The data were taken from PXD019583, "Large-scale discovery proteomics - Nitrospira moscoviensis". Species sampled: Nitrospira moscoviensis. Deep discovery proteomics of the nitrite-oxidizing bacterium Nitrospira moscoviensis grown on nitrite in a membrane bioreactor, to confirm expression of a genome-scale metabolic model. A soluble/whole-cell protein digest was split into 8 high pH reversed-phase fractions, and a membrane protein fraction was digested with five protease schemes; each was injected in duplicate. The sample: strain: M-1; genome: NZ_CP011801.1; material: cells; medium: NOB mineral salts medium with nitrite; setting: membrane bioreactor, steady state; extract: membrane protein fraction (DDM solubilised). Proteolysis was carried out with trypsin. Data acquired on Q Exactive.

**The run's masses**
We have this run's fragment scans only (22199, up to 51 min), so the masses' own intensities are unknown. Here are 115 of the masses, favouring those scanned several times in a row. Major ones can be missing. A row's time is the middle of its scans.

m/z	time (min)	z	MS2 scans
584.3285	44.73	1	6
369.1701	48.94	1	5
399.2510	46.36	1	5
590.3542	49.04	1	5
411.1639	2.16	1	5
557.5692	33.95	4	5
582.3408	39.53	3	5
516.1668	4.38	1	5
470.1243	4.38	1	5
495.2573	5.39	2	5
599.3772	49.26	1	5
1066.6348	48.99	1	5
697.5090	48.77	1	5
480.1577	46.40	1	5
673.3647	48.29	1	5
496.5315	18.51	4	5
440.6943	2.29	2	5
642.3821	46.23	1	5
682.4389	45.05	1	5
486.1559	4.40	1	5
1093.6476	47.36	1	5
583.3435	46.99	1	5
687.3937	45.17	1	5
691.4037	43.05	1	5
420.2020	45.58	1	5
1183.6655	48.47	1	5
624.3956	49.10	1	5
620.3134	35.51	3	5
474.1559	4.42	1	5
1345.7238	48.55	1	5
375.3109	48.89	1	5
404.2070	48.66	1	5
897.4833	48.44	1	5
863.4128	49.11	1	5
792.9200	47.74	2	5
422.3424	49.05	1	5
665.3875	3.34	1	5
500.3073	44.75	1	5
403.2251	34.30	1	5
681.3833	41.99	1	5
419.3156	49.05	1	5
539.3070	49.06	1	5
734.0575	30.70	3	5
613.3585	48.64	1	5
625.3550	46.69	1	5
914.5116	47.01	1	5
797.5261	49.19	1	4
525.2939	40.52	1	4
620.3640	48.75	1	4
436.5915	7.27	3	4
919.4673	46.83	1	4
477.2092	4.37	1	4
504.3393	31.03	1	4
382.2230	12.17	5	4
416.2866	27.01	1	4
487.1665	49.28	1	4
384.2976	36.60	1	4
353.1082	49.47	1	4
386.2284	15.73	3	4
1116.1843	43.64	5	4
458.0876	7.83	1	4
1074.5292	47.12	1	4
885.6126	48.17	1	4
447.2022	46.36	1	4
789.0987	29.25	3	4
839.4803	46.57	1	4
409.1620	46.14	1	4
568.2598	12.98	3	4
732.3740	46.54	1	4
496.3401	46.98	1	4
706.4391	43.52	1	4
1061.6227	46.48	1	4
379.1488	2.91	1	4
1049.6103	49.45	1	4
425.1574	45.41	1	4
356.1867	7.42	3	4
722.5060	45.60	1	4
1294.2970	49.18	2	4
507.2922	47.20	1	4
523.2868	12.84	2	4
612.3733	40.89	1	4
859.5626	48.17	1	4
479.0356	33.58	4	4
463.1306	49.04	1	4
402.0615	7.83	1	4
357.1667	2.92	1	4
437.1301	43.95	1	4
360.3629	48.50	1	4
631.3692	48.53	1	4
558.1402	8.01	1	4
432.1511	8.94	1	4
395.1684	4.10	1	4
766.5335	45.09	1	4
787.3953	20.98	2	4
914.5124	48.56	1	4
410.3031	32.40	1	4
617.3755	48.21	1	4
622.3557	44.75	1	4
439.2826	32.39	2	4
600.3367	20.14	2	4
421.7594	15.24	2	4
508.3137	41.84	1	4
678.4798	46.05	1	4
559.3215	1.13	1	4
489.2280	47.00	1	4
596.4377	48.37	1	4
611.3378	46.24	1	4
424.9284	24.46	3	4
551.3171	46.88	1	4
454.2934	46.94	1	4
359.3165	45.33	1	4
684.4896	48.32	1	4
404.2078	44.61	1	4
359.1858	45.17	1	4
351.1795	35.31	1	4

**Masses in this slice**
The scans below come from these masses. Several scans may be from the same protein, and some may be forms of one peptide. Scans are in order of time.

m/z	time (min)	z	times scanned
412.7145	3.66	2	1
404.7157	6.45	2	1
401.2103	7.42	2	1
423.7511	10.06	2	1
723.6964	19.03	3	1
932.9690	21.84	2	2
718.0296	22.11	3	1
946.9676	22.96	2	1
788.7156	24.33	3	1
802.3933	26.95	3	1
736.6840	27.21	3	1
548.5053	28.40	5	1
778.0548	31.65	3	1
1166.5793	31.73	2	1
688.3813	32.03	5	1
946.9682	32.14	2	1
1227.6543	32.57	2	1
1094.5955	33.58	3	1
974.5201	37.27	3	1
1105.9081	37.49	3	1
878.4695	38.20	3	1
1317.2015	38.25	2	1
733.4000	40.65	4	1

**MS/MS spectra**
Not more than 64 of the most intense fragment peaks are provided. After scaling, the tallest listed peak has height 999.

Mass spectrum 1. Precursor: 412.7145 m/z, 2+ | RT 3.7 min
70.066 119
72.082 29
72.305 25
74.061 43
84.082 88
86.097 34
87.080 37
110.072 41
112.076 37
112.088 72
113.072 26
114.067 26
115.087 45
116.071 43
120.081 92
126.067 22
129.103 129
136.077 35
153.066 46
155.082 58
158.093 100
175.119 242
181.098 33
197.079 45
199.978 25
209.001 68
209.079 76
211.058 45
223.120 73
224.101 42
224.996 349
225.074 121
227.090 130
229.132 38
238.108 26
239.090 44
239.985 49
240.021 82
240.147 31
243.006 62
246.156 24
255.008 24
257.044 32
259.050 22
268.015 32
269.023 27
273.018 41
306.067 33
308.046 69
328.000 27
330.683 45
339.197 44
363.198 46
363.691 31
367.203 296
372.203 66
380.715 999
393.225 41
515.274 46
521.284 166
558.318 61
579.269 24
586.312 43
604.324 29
Best candidate: M(ox)RGAFAR [0.99]
Fragment annotation: 380.715 = parent-CH4SO++ | 175.119 = y1 | 521.284 = y5 | 158.093 = y1-NH3 | 120.081 = Imm-F | 112.088 = Imm-R-NH3 | 515.274 = b5-CH4SO | 330.683 = y6-NH3++ | 339.197 = y6++ | 586.312 = b6-CH4SO | 393.225 = y3 | 229.132 = y2-NH3 | 240.147 = b2-CH4SO | 579.269 = b5 | 246.156 = y2

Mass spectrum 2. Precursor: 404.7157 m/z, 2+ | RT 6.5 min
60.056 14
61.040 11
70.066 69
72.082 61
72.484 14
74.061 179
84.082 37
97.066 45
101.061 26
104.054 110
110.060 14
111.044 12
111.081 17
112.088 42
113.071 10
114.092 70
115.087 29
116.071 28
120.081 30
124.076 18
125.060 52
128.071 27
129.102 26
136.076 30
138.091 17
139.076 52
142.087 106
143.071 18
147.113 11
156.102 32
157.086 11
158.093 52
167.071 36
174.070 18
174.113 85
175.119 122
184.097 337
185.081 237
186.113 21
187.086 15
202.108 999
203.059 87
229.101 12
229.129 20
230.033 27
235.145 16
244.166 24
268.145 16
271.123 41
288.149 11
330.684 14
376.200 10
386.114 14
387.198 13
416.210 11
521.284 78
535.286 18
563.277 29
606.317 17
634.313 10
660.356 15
Against scan 1, the neutral mass is about 16.00 Da lighter. The peaks in common include scan 1's y1 and y5. Moved by the same mass: scan 1's b5 to 563.277.
Best candidate: MRGAFAR [0.98]
Fragment annotation: 175.119 = y1 | 104.054 = Imm-M | 521.284 = y5 | 158.093 = y1-NH3 | 112.088 = Imm-R-NH3 | 271.123 = b2-NH3 | 120.081 = Imm-F | 563.277 = b5 | 229.129 = y2-NH3 | 606.317 = a6 | 660.356 = y6-NH3 | 330.684 = y6-NH3++ | 288.149 = b2 | 416.210 = b4 | 634.313 = b6 | 376.200 = y3-NH3

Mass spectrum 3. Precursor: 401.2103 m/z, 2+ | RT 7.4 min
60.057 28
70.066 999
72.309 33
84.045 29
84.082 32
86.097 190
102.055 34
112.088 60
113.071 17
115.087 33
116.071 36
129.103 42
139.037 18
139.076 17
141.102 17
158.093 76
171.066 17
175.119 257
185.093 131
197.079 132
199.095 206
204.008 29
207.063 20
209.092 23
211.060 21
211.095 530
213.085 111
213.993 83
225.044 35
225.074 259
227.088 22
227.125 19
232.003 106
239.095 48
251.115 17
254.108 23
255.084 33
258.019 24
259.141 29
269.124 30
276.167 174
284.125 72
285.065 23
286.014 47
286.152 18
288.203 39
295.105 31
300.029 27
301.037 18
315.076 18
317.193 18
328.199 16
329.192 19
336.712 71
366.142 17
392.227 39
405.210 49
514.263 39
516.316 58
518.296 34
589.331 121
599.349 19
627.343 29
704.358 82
Best candidate: PDAIETR [0.99]
Fragment annotation: 70.066 = Imm-P | 175.119 = y1 | 86.097 = Imm-L/I | 276.167 = y2 | 185.093 = a2 | 589.331 = y5 | 213.085 = b2 | 704.358 = y6 | 158.093 = y1-NH3 | 284.125 = b3 | 112.088 = Imm-R-NH3 | 405.210 = y3 | 102.055 = Imm-E | 518.296 = y4 | 84.045 = Imm-E-H2O | 259.141 = y2-NH3

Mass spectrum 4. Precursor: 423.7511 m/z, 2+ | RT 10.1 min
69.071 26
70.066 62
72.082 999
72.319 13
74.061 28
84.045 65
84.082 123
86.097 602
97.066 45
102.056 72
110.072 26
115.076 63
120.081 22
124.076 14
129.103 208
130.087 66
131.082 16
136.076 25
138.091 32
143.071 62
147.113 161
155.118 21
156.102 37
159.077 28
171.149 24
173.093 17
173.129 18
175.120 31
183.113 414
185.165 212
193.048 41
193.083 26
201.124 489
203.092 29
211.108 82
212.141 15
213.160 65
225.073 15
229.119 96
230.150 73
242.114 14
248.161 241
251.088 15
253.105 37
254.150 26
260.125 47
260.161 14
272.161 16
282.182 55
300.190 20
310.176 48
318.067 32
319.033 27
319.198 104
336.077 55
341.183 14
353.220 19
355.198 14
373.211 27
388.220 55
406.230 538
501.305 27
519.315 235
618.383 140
Best candidate: EVVISATK [0.99]
Fragment annotation: 72.082 = Imm-V | 86.097 = Imm-L/I | 406.230 = y4 | 201.124 = a2 | 248.161 = y2 | 519.315 = y5 | 185.165 = internal VI-CO | 129.103 = y1-H2O | 147.113 = y1 | 618.383 = y6 | 84.082 = Imm-K-NH3 | 319.198 = y3 | 229.119 = b2 | 211.108 = b2-H2O | 230.150 = y2-H2O | 102.056 = a1 | 130.087 = y1-NH3 | 84.045 = Imm-E-H2O | 213.160 = internal VI | 388.220 = y4-H2O | 310.176 = b3-H2O | 260.125 = internal SAT | 159.077 = internal SA | 74.061 = Imm-T | 501.305 = y5-H2O | 373.211 = internal ISAT | 254.150 = internal ISA-H2O | 300.190 = a3 | 173.093 = internal AT | 131.082 = internal SA-CO | 272.161 = internal ISA | 260.161 = y5++ | 242.114 = internal SAT-H2O

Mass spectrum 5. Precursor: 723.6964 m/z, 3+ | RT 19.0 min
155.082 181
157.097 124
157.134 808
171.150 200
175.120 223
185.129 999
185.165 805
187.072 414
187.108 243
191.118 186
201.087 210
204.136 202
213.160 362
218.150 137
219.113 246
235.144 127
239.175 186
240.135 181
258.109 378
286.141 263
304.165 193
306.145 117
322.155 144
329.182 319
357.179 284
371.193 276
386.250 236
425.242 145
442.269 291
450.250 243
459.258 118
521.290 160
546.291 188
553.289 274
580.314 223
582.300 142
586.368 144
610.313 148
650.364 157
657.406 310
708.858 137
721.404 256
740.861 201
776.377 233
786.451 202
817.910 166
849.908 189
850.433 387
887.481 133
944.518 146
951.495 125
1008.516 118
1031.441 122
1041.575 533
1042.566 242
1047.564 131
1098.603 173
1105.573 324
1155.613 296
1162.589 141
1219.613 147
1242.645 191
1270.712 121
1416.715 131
Best candidate: LAEGVFASSSGGPGTEATVKM(ox)R with an M+1 precursor [0.99]
Fragment annotation: 185.129 = b2 | 157.134 = a2 | 1041.575 = y10-CH4SO | 258.109 = internal AEG | 1105.573 = y10 | 657.406 = y6-CH4SO | 1155.613 = y12-CH4SO | 357.179 = internal AEGV | 371.193 = b4 | 553.289 = y10++ | 286.141 = internal EGV | 721.404 = y6 | 450.250 = y3 | 386.250 = y3-CH4SO | 776.377 = y16++ | 175.120 = y1 | 786.451 = y7-CH4SO | 740.861 = y15++ | 304.165 = internal GVF | 1242.645 = y13-CH4SO | 849.908 = y17++ | 817.910 = y17-CH4SO++ | 521.290 = y10-CH4SO++ | 650.364 = y5 | 610.313 = y12++ | 1219.613 = y12 | 944.518 = y9-CH4SO | 322.155 = y2 | 586.368 = y5-CH4SO | 1162.589 = y11 | 708.858 = y15-CH4SO++ | 1416.715 = y15-CH4SO | 951.495 = y8 | 1008.516 = y9 | 306.145 = internal FAS

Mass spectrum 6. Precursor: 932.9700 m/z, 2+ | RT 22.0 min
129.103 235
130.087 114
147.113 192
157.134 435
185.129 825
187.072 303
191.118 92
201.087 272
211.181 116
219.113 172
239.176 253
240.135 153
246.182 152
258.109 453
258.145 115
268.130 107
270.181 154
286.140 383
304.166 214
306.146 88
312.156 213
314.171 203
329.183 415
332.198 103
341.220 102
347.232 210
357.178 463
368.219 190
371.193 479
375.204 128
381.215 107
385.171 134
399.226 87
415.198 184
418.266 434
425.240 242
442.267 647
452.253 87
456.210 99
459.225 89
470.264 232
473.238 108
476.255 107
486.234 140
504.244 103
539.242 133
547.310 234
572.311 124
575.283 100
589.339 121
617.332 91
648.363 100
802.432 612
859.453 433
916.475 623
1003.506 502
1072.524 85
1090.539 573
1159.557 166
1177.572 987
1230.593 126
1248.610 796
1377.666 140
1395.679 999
Best candidate: LAEGVFASSSGGPGTEATVK [0.99]
Fragment annotation: 1395.679 = y15 | 1177.572 = y13 | 185.129 = b2 | 1248.610 = y14 | 442.267 = a5 | 916.475 = y10 | 802.432 = y8 | 1090.539 = y12 | 1003.506 = y11 | 371.193 = b4 | 357.178 = internal AEGV | 258.109 = internal AEG | 157.134 = a2 | 418.266 = y4 | 859.453 = y9 | 286.140 = internal EGV | 187.072 = internal EG | 201.087 = internal AE | 129.103 = y1-H2O | 547.310 = y5 | 470.264 = b5 | 304.166 = internal GVF | 347.232 = y3 | 314.171 = b3 | 147.113 = y1 | 219.113 = internal FA | 1159.557 = y13-H2O | 246.182 = y2 | 1377.666 = y15-H2O | 385.171 = internal PGTE | 375.204 = internal GVFA | 1230.593 = y14-H2O | 589.339 = a6 | 130.087 = y1-NH3 | 268.130 = internal EGV-H2O | 648.363 = y6 | 456.210 = internal PGTEA | 191.118 = internal FA-CO | 617.332 = b6 | 306.146 = internal FAS | 452.253 = b5-H2O | 1072.524 = y12-H2O

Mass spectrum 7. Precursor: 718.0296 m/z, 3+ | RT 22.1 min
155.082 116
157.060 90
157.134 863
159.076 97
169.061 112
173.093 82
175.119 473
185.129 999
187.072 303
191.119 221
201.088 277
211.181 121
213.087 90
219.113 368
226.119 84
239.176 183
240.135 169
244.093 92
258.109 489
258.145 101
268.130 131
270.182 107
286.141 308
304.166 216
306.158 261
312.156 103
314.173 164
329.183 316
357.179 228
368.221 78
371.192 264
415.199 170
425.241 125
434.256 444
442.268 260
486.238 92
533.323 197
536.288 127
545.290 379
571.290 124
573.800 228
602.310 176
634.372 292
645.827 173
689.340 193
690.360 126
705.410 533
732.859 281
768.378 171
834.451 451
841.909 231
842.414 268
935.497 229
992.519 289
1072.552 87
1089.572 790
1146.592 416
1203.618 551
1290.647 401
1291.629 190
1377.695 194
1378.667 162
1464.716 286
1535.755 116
Compared with scan 6, the neutral mass is about 287.14 Da heavier. Recurring here: that scan's b2, b3 and b4. Shifted by that mass: scan 6's y1 to 434.256 (y3 here), y2 to 533.323 (y4 here), y3 to 634.372 (y5 here), y4 to 705.410 (y6 here), y5 to 834.451 (y7 here).
Best candidate: LAEGVFASSSGGPGTEATVKMR [0.99]
Fragment annotation: 185.129 = b2 | 157.134 = a2 | 1089.572 = y10 | 1203.618 = y12 | 705.410 = y6 | 258.109 = internal AEG | 175.119 = y1 | 834.451 = y7 | 434.256 = y3 | 1146.592 = y11 | 1290.647 = y13 | 545.290 = y10++ | 219.113 = internal FA | 286.141 = internal EGV | 187.072 = internal EG | 634.372 = y5 | 992.519 = y9 | 1464.716 = y15 | 732.859 = y15++ | 201.088 = internal AE | 842.414 = y17++ 13C | 371.192 = b4 | 306.158 = y2 | 841.909 = y17++ | 935.497 = y8 | 357.179 = internal AEGV | 573.800 = y11++ | 191.119 = internal FA-CO | 304.166 = internal GVF | 533.323 = y4 | 1377.695 = y14 | 689.340 = y14++ | 602.310 = y12++ | 645.827 = y13++ | 768.378 = y16++ | 314.173 = b3 | 268.130 = internal EGV-H2O | 536.288 = y10-H2O++ | 1535.755 = y16 | 155.082 = internal GP | 169.061 = internal EG-H2O | 159.076 = internal AS | 1072.552 = y10-NH3 | 173.093 = internal AT

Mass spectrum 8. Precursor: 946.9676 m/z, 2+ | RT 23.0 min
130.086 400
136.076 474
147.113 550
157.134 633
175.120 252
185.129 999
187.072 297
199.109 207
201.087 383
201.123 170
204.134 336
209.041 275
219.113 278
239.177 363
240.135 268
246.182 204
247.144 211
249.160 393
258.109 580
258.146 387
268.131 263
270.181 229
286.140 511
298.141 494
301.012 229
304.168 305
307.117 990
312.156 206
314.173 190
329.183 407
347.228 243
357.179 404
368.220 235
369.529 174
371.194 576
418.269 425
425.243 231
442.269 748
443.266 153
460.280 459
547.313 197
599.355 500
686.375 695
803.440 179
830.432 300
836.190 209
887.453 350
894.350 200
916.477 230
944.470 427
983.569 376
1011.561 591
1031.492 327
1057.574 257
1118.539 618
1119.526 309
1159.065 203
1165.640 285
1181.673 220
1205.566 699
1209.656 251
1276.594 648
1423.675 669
Relative to scan 6, this peptide measures about 28.00 Da heavier. Recurring here: scan 6's b2, b3, b4, y1, y2, y3, y4 and y5. Moved by the same mass: that scan's y8 to 830.432, y9 to 887.453, y10 to 944.470, y11 to 1031.492, y12 to 1118.539.
Best candidate: LAEGVFASSSGGPGT(fo)EATVK [0.85] / none of these [0.15]
Fragment annotation: 185.129 = b2 | 1205.566 = y13 | 1423.675 = y15 | 1276.594 = y14 | 157.134 = a2 | 1118.539 = y12 | 258.109 = internal AEG | 371.194 = b4 | 147.113 = y1 | 286.140 = internal EGV | 944.470 = y10 | 418.269 = y4 | 357.179 = internal AEGV | 130.086 = y1-NH3 | 887.453 = y9 | 1031.492 = y11 | 304.168 = internal GVF | 830.432 = y8 | 268.131 = internal EGV-H2O | 347.228 = y3 | 246.182 = y2 | 547.313 = y5 | 314.173 = b3

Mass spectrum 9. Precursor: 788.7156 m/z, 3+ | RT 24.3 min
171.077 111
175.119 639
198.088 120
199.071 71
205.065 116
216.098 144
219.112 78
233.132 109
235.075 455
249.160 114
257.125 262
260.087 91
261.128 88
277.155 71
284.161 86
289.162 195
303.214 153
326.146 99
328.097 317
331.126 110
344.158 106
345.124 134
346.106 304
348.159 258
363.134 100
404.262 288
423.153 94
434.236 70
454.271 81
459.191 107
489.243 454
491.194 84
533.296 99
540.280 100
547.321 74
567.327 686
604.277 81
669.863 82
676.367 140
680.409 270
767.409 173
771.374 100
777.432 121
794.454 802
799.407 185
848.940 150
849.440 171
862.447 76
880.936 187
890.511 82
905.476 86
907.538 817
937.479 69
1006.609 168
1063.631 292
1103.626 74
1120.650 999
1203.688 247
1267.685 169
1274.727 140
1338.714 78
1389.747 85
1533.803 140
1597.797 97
Best candidate: GAQSM(ox)LYGSDAM(ox)GGVINIYTKR [0.99]
Fragment annotation: 1120.650 = y10 | 907.538 = y7 | 794.454 = y6 | 567.327 = y4 | 175.119 = y1 | 235.075 = internal SM(ox) | 1063.631 = y9 | 404.262 = y3 | 680.409 = y5 | 257.125 = b3 | 348.159 = internal SM(ox)L | 1203.688 = y11-CH4SO | 880.936 = y16++ | 799.407 = y15++ | 767.409 = y15-CH4SO++ | 849.440 = y16-CH4SO++ 13C | 1267.685 = y11 | 1006.609 = y8 | 303.214 = y2 | 848.940 = y16-CH4SO++ | 216.098 = internal QS | 1533.803 = y15-CH4SO | 1274.727 = y12-CH4SO | 345.124 = internal QSM(ox)-H2O | 777.432 = y6-NH3 | 198.088 = internal QS-H2O | 205.065 = internal M(ox)G | 249.160 = internal LY-CO | 331.126 = internal GSDA | 233.132 = internal M(ox)L-CO | 344.158 = b4 | 540.280 = b6-CH4SO | 363.134 = internal QSM(ox) | 326.146 = b4-H2O | 1597.797 = y15 | 423.153 = internal YGSD | 260.087 = internal GSD | 261.128 = internal M(ox)L | 905.476 = y17-CH4SO++ | 1389.747 = y13-CH4SO | 491.194 = b5 | 669.863 = y12++ | 890.511 = y7-NH3 | 604.277 = b6 | 454.271 = y7++ | 1338.714 = y12 | 1103.626 = y10-NH3 | 277.155 = internal LY | 937.479 = y17++

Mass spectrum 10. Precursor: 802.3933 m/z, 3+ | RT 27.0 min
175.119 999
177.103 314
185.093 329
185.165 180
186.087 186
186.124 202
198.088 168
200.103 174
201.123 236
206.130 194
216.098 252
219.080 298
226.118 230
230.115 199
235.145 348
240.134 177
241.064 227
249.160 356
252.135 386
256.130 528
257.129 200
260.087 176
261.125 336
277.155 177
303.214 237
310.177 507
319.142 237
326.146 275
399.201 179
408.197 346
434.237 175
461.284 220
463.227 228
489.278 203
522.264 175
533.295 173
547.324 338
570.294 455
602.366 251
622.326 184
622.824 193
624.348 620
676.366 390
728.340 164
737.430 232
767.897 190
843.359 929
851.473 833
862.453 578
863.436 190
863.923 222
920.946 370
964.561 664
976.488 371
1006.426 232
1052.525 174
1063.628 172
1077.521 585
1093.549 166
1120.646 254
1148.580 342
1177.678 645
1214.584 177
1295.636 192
Best candidate: GAQSMLYGSDAM(ox)GGVINIYTK(cam)R [0.20] / GAQSM(ox)LYGSDAMGGVINIYTK(cam)R [0.15] / none of these [0.65]
The site of the modification is ambiguous.
Fragment annotation for the first candidate: 175.119 = y1 | 851.473 = y6 | 964.561 = y7 | 1177.678 = y10 | 624.348 = y4 | 408.197 = internal MLY | 326.146 = b4-H2O | 1120.646 = y9 | 737.430 = y5 | 461.284 = y3 | 257.129 = b3 | 260.087 = internal GSD | 1063.628 = y8

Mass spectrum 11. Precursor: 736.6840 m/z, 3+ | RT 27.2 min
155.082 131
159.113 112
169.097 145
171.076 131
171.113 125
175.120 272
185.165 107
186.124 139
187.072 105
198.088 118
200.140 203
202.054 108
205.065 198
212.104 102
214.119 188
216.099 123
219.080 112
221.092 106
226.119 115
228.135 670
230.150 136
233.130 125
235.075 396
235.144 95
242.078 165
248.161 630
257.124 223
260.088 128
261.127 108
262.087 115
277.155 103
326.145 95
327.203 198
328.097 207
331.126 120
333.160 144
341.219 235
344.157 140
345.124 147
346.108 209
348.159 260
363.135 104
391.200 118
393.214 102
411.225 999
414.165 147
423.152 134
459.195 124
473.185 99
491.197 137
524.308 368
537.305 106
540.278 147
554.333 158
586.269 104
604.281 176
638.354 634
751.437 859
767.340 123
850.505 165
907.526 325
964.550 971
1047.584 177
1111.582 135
Compared with scan 9, the neutral mass is about 156.09 Da lighter. Recurring here: that scan's b3, b4, b5 and b6. Moved by the same mass: that scan's y3 to 248.161 (y2 here), y4 to 411.225 (y3 here), y5 to 524.308 (y4 here), y6 to 638.354 (y5 here), y7 to 751.437 (y6 here).
Best candidate: GAQSM(ox)LYGSDAM(ox)GGVINIYTK [0.99]
Fragment annotation: 411.225 = y3 | 964.550 = y9 | 751.437 = y6 | 228.135 = internal IN | 638.354 = y5 | 248.161 = y2 | 235.075 = internal SM(ox) | 524.308 = y4 | 907.526 = y8 | 348.159 = internal SM(ox)L | 341.219 = internal INI | 257.124 = b3 | 200.140 = internal IN-CO | 327.203 = internal VIN | 205.065 = internal M(ox)G | 214.119 = internal GGV | 1047.584 = y10-CH4SO | 604.281 = b6 | 850.505 = y7 | 242.078 = internal GSD-H2O | 345.124 = internal QSM(ox)-H2O | 540.278 = b6-CH4SO | 344.157 = b4 | 491.197 = b5 | 230.150 = y2-H2O | 1111.582 = y10 | 423.152 = internal YGSD | 260.088 = internal GSD | 216.099 = internal QS | 767.340 = b7 | 331.126 = internal GSDA | 198.088 = internal QS-H2O | 391.200 = internal NIY | 262.087 = internal M(ox)GG | 219.080 = internal AM(ox) | 261.127 = internal M(ox)L | 221.092 = internal YG | 187.072 = internal DA | 363.135 = internal QSM(ox) | 586.269 = b6-H2O | 277.155 = internal LY | 393.214 = y3-H2O | 473.185 = b5-H2O | 326.145 = b4-H2O

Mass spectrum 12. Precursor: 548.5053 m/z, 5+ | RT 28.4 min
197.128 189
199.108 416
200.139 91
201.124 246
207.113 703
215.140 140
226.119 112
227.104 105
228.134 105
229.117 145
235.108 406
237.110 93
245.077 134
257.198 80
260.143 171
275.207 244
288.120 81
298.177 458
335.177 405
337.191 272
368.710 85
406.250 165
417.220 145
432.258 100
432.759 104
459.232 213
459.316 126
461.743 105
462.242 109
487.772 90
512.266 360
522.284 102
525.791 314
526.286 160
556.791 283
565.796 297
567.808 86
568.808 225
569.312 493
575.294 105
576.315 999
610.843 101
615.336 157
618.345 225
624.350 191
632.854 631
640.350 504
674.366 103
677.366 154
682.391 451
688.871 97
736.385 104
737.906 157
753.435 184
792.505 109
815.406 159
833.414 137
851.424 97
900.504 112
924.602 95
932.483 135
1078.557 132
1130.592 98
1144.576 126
Best candidate: TPVPVEHLTSSVQVITGEYIERRK [0.90]
Fragment annotation: 576.315 = y9++ | 632.854 = y10++ | 298.177 = b3 | 682.391 = y11++ | 199.108 = b2 | 525.791 = y8++ | 565.796 = b11-H2O++ | 624.350 = y10-NH3++ | 615.336 = b12-H2O++ | 737.906 = b14++ | 677.366 = internal PVEHLT | 459.316 = y3 | 432.759 = y6++ | 522.284 = b10-H2O++ | 1130.592 = b11-H2O | 487.772 = b9++ | 567.808 = y9-NH3++ | 288.120 = internal TGE

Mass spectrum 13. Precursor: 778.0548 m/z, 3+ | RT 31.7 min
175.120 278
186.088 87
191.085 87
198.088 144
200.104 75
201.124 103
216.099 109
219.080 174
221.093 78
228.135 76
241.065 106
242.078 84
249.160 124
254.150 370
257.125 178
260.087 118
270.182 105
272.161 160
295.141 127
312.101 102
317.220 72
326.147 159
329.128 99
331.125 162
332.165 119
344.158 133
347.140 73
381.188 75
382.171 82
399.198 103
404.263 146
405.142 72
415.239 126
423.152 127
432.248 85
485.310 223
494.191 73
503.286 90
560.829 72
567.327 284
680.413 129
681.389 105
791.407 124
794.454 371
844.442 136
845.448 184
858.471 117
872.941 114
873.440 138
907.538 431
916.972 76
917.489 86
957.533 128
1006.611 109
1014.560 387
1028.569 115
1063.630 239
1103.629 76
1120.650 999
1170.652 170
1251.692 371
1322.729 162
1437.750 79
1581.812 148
Relative to scan 9, this peptide measures about 31.98 Da lighter. Recurring here: that scan's y3, y4, y5, y6, y7, y8, y9 and y10.
Best candidate: GAQSMLYGSDAMGGVINIYTKR [0.99]
Fragment annotation: 1120.650 = y10 | 907.538 = y7 | 794.454 = y6 | 1251.692 = y11 | 567.327 = y4 | 175.120 = y1 | 1063.630 = y9 | 257.125 = b3 | 219.080 = internal SM | 331.125 = internal GSDA | 1322.729 = y12 | 326.147 = b4-H2O | 1581.812 = y15 | 404.263 = y3 | 198.088 = internal QS-H2O | 873.440 = y16++ 13C | 344.158 = b4 | 680.413 = y5 | 423.152 = internal YGSD | 791.407 = y15++ | 332.165 = internal SML | 260.087 = internal GSD | 872.941 = y16++ | 1006.611 = y8 | 216.099 = internal QS | 270.182 = internal GVI | 329.128 = internal QSM-H2O | 191.085 = internal SM-CO | 242.078 = internal GSD-H2O | 1437.750 = y13 | 221.093 = internal YG | 228.135 = internal IN | 1103.629 = y10-NH3 | 200.104 = internal AQ | 347.140 = internal QSM | 560.829 = y10++ | 405.142 = internal SDAM

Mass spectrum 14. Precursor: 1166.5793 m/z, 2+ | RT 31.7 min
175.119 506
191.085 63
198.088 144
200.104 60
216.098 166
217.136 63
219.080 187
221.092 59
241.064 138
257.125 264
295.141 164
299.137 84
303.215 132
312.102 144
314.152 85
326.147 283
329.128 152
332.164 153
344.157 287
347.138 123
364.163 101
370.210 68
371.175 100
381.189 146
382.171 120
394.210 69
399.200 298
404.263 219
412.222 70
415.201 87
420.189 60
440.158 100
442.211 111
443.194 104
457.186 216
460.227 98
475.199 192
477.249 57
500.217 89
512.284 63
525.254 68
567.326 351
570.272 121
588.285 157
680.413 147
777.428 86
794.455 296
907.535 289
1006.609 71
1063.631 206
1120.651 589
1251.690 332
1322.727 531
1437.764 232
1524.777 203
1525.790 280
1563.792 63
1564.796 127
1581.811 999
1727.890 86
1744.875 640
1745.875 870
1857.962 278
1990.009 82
Same neutral mass as scan 13, in a different charge state and at about the same time. Shared peaks include that scan's y7, y8, y9, y10, y11, y12, y13 and y15.
Best candidate: GAQSMLYGSDAMGGVINIYTKR [0.99]
Fragment annotation: 1581.811 = y15 | 1745.875 = y16 13C | 1744.875 = y16 | 1120.651 = y10 | 1322.727 = y12 | 175.119 = y1 | 567.326 = y4 | 1251.690 = y11 | 794.455 = y6 | 907.535 = y7 | 344.157 = b4 | 326.147 = b4-H2O | 1525.790 = y14 13C | 1857.962 = y17 | 257.125 = b3 | 1437.764 = y13 | 404.263 = y3 | 457.186 = b5-H2O | 1063.631 = y9 | 1524.777 = y14 | 475.199 = b5 | 219.080 = internal SM | 216.098 = internal QS | 588.285 = b6 | 332.164 = internal SML | 329.128 = internal QSM-H2O | 680.413 = y5 | 198.088 = internal QS-H2O | 303.215 = y2 | 1564.796 = y15-NH3 | 347.138 = internal QSM | 570.272 = b6-H2O | 460.227 = internal QSML | 777.428 = y6-NH3 | 314.152 = internal SML-H2O | 1006.609 = y8 | 191.085 = internal SM-CO | 1563.792 = y15-H2O | 200.104 = internal AQ | 221.092 = internal YG

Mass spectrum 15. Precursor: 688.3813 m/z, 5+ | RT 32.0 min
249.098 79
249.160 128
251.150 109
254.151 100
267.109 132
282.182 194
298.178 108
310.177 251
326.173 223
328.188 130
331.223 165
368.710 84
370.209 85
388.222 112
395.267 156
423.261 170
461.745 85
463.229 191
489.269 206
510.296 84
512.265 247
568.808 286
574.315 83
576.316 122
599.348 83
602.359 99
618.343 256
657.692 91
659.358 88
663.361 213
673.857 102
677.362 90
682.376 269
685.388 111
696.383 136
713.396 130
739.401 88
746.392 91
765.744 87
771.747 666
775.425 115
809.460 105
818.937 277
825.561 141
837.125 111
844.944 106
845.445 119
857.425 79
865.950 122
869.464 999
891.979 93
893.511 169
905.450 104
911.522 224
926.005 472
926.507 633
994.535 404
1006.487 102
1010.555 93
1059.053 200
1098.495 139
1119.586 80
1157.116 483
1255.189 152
Best candidate: EVVISATKTPVPVEHLTSSVQVITGEYIERR [0.99]
Fragment annotation: 869.464 = y15++ | 771.747 = y20+++ | 926.507 = y16++ 13C | 1157.116 = y20++ | 926.005 = y16++ | 994.535 = y17++ | 568.808 = y9++ | 818.937 = y14++ | 682.376 = y11++ | 618.343 = y10++ | 310.177 = b3-H2O | 512.265 = y8++ | 911.522 = b9-H2O | 326.173 = internal PVE | 663.361 = y17+++ | 1059.053 = y18++ | 463.229 = internal PVEH | 423.261 = b4-H2O | 331.223 = y2 | 1255.189 = y22++ | 267.109 = internal EH | 328.188 = b3 | 576.316 = internal PVEHL | 775.425 = y13++ | 388.222 = internal SATK | 837.125 = y22+++ | 251.150 = internal HL | 298.178 = internal TPV | 905.450 = y7-NH3 | 673.857 = y11-NH3++ | 1006.487 = y8-NH3 | 677.362 = internal PVEHLT | 659.358 = b19+++ | 739.401 = y19+++ | 461.745 = y7++ | 510.296 = b5-H2O | 368.710 = y5++ | 599.348 = b6 | 1119.586 = y9-NH3 | 249.098 = internal EH-H2O

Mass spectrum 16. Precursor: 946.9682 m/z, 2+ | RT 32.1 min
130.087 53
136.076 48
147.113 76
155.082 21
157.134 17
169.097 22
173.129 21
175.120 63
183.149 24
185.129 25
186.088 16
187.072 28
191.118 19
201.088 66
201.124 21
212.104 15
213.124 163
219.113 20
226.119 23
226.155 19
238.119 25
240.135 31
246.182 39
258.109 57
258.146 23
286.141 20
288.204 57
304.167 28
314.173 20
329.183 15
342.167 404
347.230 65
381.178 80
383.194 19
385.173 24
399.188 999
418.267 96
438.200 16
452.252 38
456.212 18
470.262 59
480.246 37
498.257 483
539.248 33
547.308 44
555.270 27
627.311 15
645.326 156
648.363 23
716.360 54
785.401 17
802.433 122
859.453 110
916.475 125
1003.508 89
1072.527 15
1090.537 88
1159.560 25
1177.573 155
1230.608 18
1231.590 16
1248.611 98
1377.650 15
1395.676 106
Same precursor as scan 8, but 9 min later. A modification may sit on another residue here, which would move the fragments between the two sites. Recurring here: that scan's y1, y2, y3, y4 and y5.
Best candidate: (fo)-LAEGVFASSSGGPGTEATVK [0.90]
Fragment annotation: 399.188 = b4 | 498.257 = b5 | 342.167 = b3 | 213.124 = b2 | 645.326 = b6 | 1177.573 = y13 | 916.475 = y10 | 802.433 = y8 | 859.453 = y9 | 1395.676 = y15 | 1248.611 = y14 | 418.267 = y4 | 1003.508 = y11 | 1090.537 = y12 | 381.178 = b4-H2O | 147.113 = y1 | 201.088 = internal AE | 347.230 = y3 | 470.262 = a5 | 258.109 = internal AEG | 716.360 = b7 | 130.087 = y1-NH3 | 547.308 = y5 | 246.182 = y2 | 480.246 = b5-H2O | 304.167 = internal GVF | 187.072 = internal EG | 185.129 = a2 | 1159.560 = y13-H2O | 385.173 = internal PGTE | 648.363 = y6 | 173.129 = internal TV-CO | 155.082 = internal GP | 201.124 = internal TV | 286.141 = internal EGV | 219.113 = internal FA | 314.173 = a3 | 191.118 = internal FA-CO | 456.212 = internal PGTEA | 1230.608 = y14-H2O | 785.401 = y8-NH3 | 1231.590 = y14-NH3 | 627.311 = b6-H2O | 1072.527 = y12-H2O | 212.104 = internal GGP

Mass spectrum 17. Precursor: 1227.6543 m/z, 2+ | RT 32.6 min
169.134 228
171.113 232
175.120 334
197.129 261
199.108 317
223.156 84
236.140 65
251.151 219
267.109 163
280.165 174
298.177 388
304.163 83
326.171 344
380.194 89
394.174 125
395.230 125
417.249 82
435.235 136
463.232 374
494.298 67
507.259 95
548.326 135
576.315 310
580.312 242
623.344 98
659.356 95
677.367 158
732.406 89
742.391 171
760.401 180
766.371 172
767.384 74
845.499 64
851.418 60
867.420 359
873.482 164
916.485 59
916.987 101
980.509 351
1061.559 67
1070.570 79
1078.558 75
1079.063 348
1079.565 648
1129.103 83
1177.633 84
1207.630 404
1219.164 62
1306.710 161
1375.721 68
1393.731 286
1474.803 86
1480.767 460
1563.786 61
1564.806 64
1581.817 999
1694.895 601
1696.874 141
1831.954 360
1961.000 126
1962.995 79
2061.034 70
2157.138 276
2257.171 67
Against scan 12, the neutral mass is about 284.20 Da lighter. Recurring here: scan 12's b2 and b3. Moved by the same mass: that scan's y3 to 175.120 (y1 here).
Best candidate: TPVPVEHLTSSVQVITGEYIER [0.99]
Fragment annotation: 1581.817 = y14 | 1079.565 = y9 | 1694.895 = y15 | 1480.767 = y13 | 1207.630 = y10 | 298.177 = b3 | 463.232 = internal PVEH | 1831.954 = y16 | 867.420 = y7 | 980.509 = y8 | 1079.063 = y19++ | 326.171 = internal PVE | 175.120 = y1 | 199.108 = b2 | 576.315 = internal PVEHL | 1393.731 = y12 | 2157.138 = y19 | 197.129 = internal PV | 580.312 = y4 | 171.113 = a2 | 169.134 = internal PV-CO | 251.151 = internal HL | 760.401 = b7 | 280.165 = b3-H2O | 766.371 = y6 | 742.391 = b7-H2O | 873.482 = b8 | 267.109 = internal EH | 1306.710 = y11 | 677.367 = internal PVEHLT | 1961.000 = y17 | 395.230 = b4 | 916.987 = y16++ 13C | 623.344 = b6 | 659.356 = internal PVPVEH | 732.406 = a7 | 380.194 = internal EHL | 1474.803 = b14 | 223.156 = internal HL-CO | 304.163 = y2 | 417.249 = y3 | 1070.570 = y19-NH3++ | 1375.721 = b13 | 1061.559 = b10 | 494.298 = b5 | 1564.806 = y14-NH3 | 1563.786 = y14-H2O | 916.485 = y16++

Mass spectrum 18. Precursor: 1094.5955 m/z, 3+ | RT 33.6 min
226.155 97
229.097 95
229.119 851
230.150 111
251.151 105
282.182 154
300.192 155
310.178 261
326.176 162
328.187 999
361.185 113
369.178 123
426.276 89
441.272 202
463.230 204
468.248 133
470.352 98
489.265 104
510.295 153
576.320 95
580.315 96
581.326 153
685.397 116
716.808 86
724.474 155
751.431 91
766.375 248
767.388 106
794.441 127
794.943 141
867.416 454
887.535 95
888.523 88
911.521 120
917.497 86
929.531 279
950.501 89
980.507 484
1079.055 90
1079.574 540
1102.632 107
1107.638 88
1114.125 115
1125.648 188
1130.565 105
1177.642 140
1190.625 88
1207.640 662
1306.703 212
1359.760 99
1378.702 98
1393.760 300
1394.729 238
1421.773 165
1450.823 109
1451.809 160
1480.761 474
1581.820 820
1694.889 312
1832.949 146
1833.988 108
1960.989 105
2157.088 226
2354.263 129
Against scan 17, this peptide measures about 827.47 Da heavier. The peaks in common include scan 17's y10, y11, y12, y13, y14, y15, y17 and y19++. Moved by the same mass: that scan's b3 to 1125.648 (b11 here), b6 to 1450.823 (b14 here).
Best candidate: EVVISATKTPVPVEHLTSSVQVITGEYIER [0.99]
Fragment annotation: 328.187 = b3 | 229.119 = b2 | 1581.820 = y14 | 1207.640 = y10 | 1079.574 = y9 | 980.507 = y8 | 1480.761 = y13 | 867.416 = y7 | 1694.889 = y15 | 1393.760 = y12 | 929.531 = b9 | 310.178 = b3-H2O | 766.375 = y6 | 2157.088 = y19 | 1306.703 = y11 | 463.230 = internal PVEH | 441.272 = b4 | 1125.648 = b11 | 300.192 = a3 | 510.295 = b5-H2O | 581.326 = b6-H2O | 794.943 = b15++ 13C | 794.441 = b15++ | 911.521 = b9-H2O | 230.150 = internal TK | 1450.823 = b14 | 1960.989 = y17 | 251.151 = internal HL | 580.315 = y4 | 1079.055 = y19++ | 1107.638 = b11-H2O | 1190.625 = y10-NH3

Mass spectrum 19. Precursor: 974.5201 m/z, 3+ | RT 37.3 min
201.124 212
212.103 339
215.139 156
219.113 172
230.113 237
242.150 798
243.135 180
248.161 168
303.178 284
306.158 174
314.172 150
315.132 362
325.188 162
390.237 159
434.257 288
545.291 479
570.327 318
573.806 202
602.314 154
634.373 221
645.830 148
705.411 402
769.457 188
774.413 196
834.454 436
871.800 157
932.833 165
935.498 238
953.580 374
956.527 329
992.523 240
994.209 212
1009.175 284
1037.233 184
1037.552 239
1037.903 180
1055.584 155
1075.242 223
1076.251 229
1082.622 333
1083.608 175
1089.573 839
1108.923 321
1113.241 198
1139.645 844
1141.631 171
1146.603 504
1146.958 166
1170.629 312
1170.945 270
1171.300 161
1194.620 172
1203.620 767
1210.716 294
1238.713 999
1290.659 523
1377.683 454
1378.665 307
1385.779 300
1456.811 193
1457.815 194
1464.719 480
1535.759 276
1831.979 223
Best candidate: SVIEALRLAEGVFASSSGGPGTEATVKMR with an M+1 precursor [0.99]
Fragment annotation: 1238.713 = b12 | 1139.645 = b11 | 1089.573 = y10 | 1203.620 = y12 | 1290.659 = y13 | 1146.603 = y11 | 1464.719 = y15 | 545.291 = y10++ | 1377.683 = y14 | 834.454 = y7 | 705.411 = y6 | 953.580 = b9 | 212.103 = internal GGP | 1082.622 = b10 | 570.327 = b11++ | 1385.779 = b13 | 1210.716 = a12 | 434.257 = y3 | 1535.759 = y16 | 992.523 = y9 | 935.498 = y8 | 1831.979 = b19 | 634.373 = y5 | 201.124 = internal TV | 573.806 = y11++ | 1457.815 = b14 13C | 1456.811 = b14 | 769.457 = b7 | 243.135 = internal IE | 306.158 = y2 | 1194.620 = b25++ | 219.113 = internal FA | 215.139 = internal IE-CO | 602.314 = y12++ | 314.172 = internal IEA | 645.830 = y13++

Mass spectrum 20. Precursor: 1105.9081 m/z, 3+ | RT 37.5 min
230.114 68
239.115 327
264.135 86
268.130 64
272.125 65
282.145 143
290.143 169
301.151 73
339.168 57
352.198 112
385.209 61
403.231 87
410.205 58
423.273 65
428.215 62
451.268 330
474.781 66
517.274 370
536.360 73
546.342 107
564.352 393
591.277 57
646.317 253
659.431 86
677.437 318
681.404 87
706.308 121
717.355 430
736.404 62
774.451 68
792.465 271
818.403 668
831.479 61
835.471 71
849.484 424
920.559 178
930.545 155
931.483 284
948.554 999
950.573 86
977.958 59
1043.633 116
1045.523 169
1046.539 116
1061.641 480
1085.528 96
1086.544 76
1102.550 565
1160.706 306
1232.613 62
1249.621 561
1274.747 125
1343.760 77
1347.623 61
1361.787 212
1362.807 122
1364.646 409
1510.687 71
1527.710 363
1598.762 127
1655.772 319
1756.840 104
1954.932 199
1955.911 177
Best candidate: HTLVLIDGVIVNSPTTGAYDFGNLTAENIDR [0.99]
Fragment annotation: 948.554 = b9 | 818.403 = y7 | 1102.550 = y10 | 1249.621 = y11 | 1061.641 = b10 | 717.355 = y6 | 849.484 = b8 | 1364.646 = y12 | 564.352 = b5 | 517.274 = y4 | 1527.710 = y13 | 451.268 = b4 | 239.115 = b2 | 1655.772 = y15 | 677.437 = b6 | 1160.706 = b11 | 931.483 = y8 | 792.465 = b7 | 646.317 = y5 | 1361.787 = b13 | 1954.932 = y18 | 920.559 = a9 | 290.143 = y2 | 1045.523 = y9 | 930.545 = b9-H2O | 1598.762 = y14 | 1274.747 = b12 | 1043.633 = b10-H2O | 352.198 = b3 | 546.342 = b5-H2O | 1085.528 = y10-NH3 | 403.231 = y3 | 659.431 = b6-H2O | 1343.760 = b13-H2O | 301.151 = internal VNS | 536.360 = a5 | 1510.687 = y13-NH3 | 230.114 = internal TGA | 774.451 = b7-H2O | 474.781 = b9++ | 272.125 = internal DGV | 423.273 = a4 | 428.215 = internal AENI | 385.209 = internal IDGV | 1347.623 = y12-NH3 | 831.479 = b8-H2O | 977.958 = y18++ | 591.277 = internal PTTGAY

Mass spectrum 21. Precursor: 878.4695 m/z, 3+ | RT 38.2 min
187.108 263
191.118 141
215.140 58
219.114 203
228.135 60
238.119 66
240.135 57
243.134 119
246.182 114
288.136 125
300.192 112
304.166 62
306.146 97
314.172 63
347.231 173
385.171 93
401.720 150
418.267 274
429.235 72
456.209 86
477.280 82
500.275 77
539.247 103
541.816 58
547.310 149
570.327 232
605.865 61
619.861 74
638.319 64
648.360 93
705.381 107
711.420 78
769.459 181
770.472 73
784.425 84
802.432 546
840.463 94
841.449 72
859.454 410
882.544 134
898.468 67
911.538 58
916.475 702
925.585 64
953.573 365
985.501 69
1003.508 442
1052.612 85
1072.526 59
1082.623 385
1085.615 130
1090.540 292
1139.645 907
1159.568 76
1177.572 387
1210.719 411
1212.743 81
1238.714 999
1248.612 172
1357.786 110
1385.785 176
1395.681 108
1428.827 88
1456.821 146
Compared with scan 6, the neutral mass is about 768.46 Da heavier. Shared peaks include that scan's y8, y9, y10, y11, y12, y13, y14 and y15. Shifted by that mass: that scan's b2 to 953.573 (b9 here), b3 to 1082.623 (b10 here), b4 to 1139.645 (b11 here), b5 to 1238.714 (b12 here), b6 to 1385.785 (b13 here).
Best candidate: SVIEALRLAEGVFASSSGGPGTEATVK [0.99]
Fragment annotation: 1238.714 = b12 | 1139.645 = b11 | 916.475 = y10 | 802.432 = y8 | 1003.508 = y11 | 1210.719 = a12 | 859.454 = y9 | 1177.572 = y13 | 1082.623 = b10 | 953.573 = b9 | 1090.540 = y12 | 418.267 = y4 | 187.108 = b2 | 570.327 = b11++ | 219.114 = internal FA | 769.459 = b7 | 1385.785 = b13 | 347.231 = y3 | 1248.612 = y14 | 401.720 = y8++ | 547.310 = y5 | 1456.821 = b14 | 191.118 = internal FA-CO | 882.544 = b8 | 288.136 = internal FAS-H2O | 243.134 = internal IE | 246.182 = y2 | 300.192 = b3 | 1357.786 = a13 | 1395.681 = y15 | 705.381 = y7 | 306.146 = internal FAS | 648.360 = y6 | 385.171 = internal PGTE | 1428.827 = a14 | 456.209 = internal PGTEA | 784.425 = y8-H2O | 500.275 = b5 | 1159.568 = y13-H2O | 619.861 = b12++ | 841.449 = y9-H2O | 429.235 = b4 | 985.501 = y11-H2O | 898.468 = y10-H2O | 925.585 = a9 | 314.172 = internal IEA | 304.166 = internal GVF | 1072.526 = y12-H2O | 541.816 = b10++ | 215.140 = internal IE-CO

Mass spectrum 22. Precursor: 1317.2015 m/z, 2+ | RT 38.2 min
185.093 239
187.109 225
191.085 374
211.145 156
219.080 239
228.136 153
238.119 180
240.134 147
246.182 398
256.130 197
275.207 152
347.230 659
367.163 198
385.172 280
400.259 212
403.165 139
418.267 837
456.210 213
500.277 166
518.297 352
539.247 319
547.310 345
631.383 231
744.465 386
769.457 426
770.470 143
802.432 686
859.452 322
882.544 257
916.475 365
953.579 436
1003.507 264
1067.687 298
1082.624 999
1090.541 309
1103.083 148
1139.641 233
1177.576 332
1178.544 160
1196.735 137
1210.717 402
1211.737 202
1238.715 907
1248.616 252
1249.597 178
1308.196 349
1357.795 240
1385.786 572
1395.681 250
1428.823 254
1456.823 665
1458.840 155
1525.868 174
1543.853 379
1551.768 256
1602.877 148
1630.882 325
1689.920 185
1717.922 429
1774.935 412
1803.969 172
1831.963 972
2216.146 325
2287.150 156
The same neutral mass as scan 21, in a different charge state and at about the same time. The peaks in common include scan 21's y8, y9, y10, y11, y12, y13, y14 and y15.
Best candidate: SVIEALRLAEGVFASSSGGPGTEATVK [0.99]
Fragment annotation: 1082.624 = b10 | 1831.963 = b19 | 1238.715 = b12 | 418.267 = y4 | 802.432 = y8 | 1456.823 = b14 | 347.230 = y3 | 1385.786 = b13 | 953.579 = b9 | 1717.922 = b17 | 769.457 = b7 | 1774.935 = b18 | 1210.717 = a12 | 246.182 = y2 | 1543.853 = b15 | 916.475 = y10 | 1308.196 = parent-H2O++ | 547.310 = y5 | 1177.576 = y13 | 1630.882 = b16 | 859.452 = y9 | 1090.541 = y12 | 385.172 = internal PGTE | 1003.507 = y11 | 882.544 = b8 | 1551.768 = y17 | 1428.823 = a14 | 1248.616 = y14 | 1395.681 = y15 | 1357.795 = a13 | 1139.641 = b11 | 187.109 = b2 | 456.210 = internal PGTEA | 400.259 = y4-H2O | 256.130 = internal PGT | 1689.920 = a17 | 238.119 = internal PGT-H2O | 1803.969 = a19 | 500.277 = b5 | 2287.150 = b24 | 1103.083 = y23++

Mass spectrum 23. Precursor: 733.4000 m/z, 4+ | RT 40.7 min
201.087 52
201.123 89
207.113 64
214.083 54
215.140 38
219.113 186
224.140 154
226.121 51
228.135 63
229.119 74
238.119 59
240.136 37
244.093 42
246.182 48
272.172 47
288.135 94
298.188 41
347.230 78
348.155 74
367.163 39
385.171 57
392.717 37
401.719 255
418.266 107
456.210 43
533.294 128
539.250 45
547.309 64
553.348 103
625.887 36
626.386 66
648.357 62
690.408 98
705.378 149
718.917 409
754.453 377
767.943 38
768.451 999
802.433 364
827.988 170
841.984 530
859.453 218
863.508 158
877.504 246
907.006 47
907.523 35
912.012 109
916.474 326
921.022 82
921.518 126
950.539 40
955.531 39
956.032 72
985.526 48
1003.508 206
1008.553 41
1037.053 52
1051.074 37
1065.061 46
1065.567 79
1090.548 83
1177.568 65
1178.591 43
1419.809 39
Best candidate: (fo)-IRSVIEALRLAEGVFASSSGGPGTEATVK [0.45] / none of these [0.55]
Fragment annotation: 768.451 = b14++ | 841.984 = b15++ | 718.917 = b13++ | 802.433 = y8 | 916.474 = y10 | 401.719 = y8++ | 877.504 = b16++ | 859.453 = y9 | 1003.508 = y11 | 219.113 = internal FA | 705.378 = y7 | 921.518 = b17++ 13C | 912.012 = b17-H2O++ | 418.266 = y4 | 690.408 = b12++ | 201.123 = y4-NH3++ | 1090.548 = y12 | 921.022 = b17++ | 347.230 = y3 | 956.032 = b18-H2O++ 13C | 1177.568 = y13 | 547.309 = y5 | 648.357 = y6 | 385.171 = internal PGTE | 201.087 = internal EA | 246.182 = y2 | 456.210 = internal PGTEA | 298.188 = b2 | 1419.809 = b13-NH3 | 955.531 = b18-H2O++ | 392.717 = y8-H2O++ | 625.887 = b11++

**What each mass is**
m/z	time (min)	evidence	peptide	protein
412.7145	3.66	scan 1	M(ox)RGAFAR	Putative Vitamin B12 transporter BtuB (A0A0K2GBC1)
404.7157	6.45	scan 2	MRGAFAR	Putative Vitamin B12 transporter BtuB (A0A0K2GBC1)
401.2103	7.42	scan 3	PDAIETR	Putative Vitamin B12 transporter BtuB (A0A0K2GBC1)
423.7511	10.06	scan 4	EVVISATK	Putative Vitamin B12 transporter BtuB (A0A0K2GBC1)
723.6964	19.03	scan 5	LAEGVFASSSGGPGTEATVKM(ox)R with an M+1 precursor	Putative Vitamin B12 transporter BtuB (A0A0K2GBC1)
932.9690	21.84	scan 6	LAEGVFASSSGGPGTEATVK	Putative Vitamin B12 transporter BtuB (A0A0K2GBC1)
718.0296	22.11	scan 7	LAEGVFASSSGGPGTEATVKMR	Putative Vitamin B12 transporter BtuB (A0A0K2GBC1)
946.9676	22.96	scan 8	LAEGVFASSSGGPGT(fo)EATVK	Putative Vitamin B12 transporter BtuB (A0A0K2GBC1)
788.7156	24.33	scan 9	GAQSM(ox)LYGSDAM(ox)GGVINIYTKR	Putative Vitamin B12 transporter BtuB (A0A0K2GBC1)
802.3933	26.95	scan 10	GAQSMLYGSDAM(ox)GGVINIYTK(cam)R (only a guess)	Putative Vitamin B12 transporter BtuB (A0A0K2GBC1), if the peptide is right
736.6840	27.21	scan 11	GAQSM(ox)LYGSDAM(ox)GGVINIYTK	Putative Vitamin B12 transporter BtuB (A0A0K2GBC1)
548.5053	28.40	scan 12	TPVPVEHLTSSVQVITGEYIERRK	Putative Vitamin B12 transporter BtuB (A0A0K2GBC1)
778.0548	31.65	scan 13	GAQSMLYGSDAMGGVINIYTKR	Putative Vitamin B12 transporter BtuB (A0A0K2GBC1)
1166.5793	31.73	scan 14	GAQSMLYGSDAMGGVINIYTKR	Putative Vitamin B12 transporter BtuB (A0A0K2GBC1)
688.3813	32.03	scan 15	EVVISATKTPVPVEHLTSSVQVITGEYIERR	Putative Vitamin B12 transporter BtuB (A0A0K2GBC1)
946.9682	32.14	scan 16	(fo)-LAEGVFASSSGGPGTEATVK	Putative Vitamin B12 transporter BtuB (A0A0K2GBC1)
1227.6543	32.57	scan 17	TPVPVEHLTSSVQVITGEYIER	Putative Vitamin B12 transporter BtuB (A0A0K2GBC1)
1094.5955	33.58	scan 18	EVVISATKTPVPVEHLTSSVQVITGEYIER	Putative Vitamin B12 transporter BtuB (A0A0K2GBC1)
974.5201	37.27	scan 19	SVIEALRLAEGVFASSSGGPGTEATVKMR with an M+1 precursor	Putative Vitamin B12 transporter BtuB (A0A0K2GBC1)
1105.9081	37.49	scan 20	HTLVLIDGVIVNSPTTGAYDFGNLTAENIDR	Putative Vitamin B12 transporter BtuB (A0A0K2GBC1)
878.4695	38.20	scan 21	SVIEALRLAEGVFASSSGGPGTEATVK	Putative Vitamin B12 transporter BtuB (A0A0K2GBC1)
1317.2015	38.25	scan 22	SVIEALRLAEGVFASSSGGPGTEATVK	Putative Vitamin B12 transporter BtuB (A0A0K2GBC1)
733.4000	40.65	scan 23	(fo)-IRSVIEALRLAEGVFASSSGGPGTEATVK (only a guess)	Putative Vitamin B12 transporter BtuB (A0A0K2GBC1), if the peptide is right

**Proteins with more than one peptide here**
- Scans 1, 2, 3, 4, 5, 6, 7, 8, 9, 11, 12, 13, 14, 15, 16, 17, 18, 19, 20, 21 and 22: 14 peptides of Putative Vitamin B12 transporter BtuB (NITMOv2_1830, A0A0K2GBC1). These scans cover residues 36-74, 77-141 and 147-168 of its 674 residues. Scans 10 and 23 may belong here too.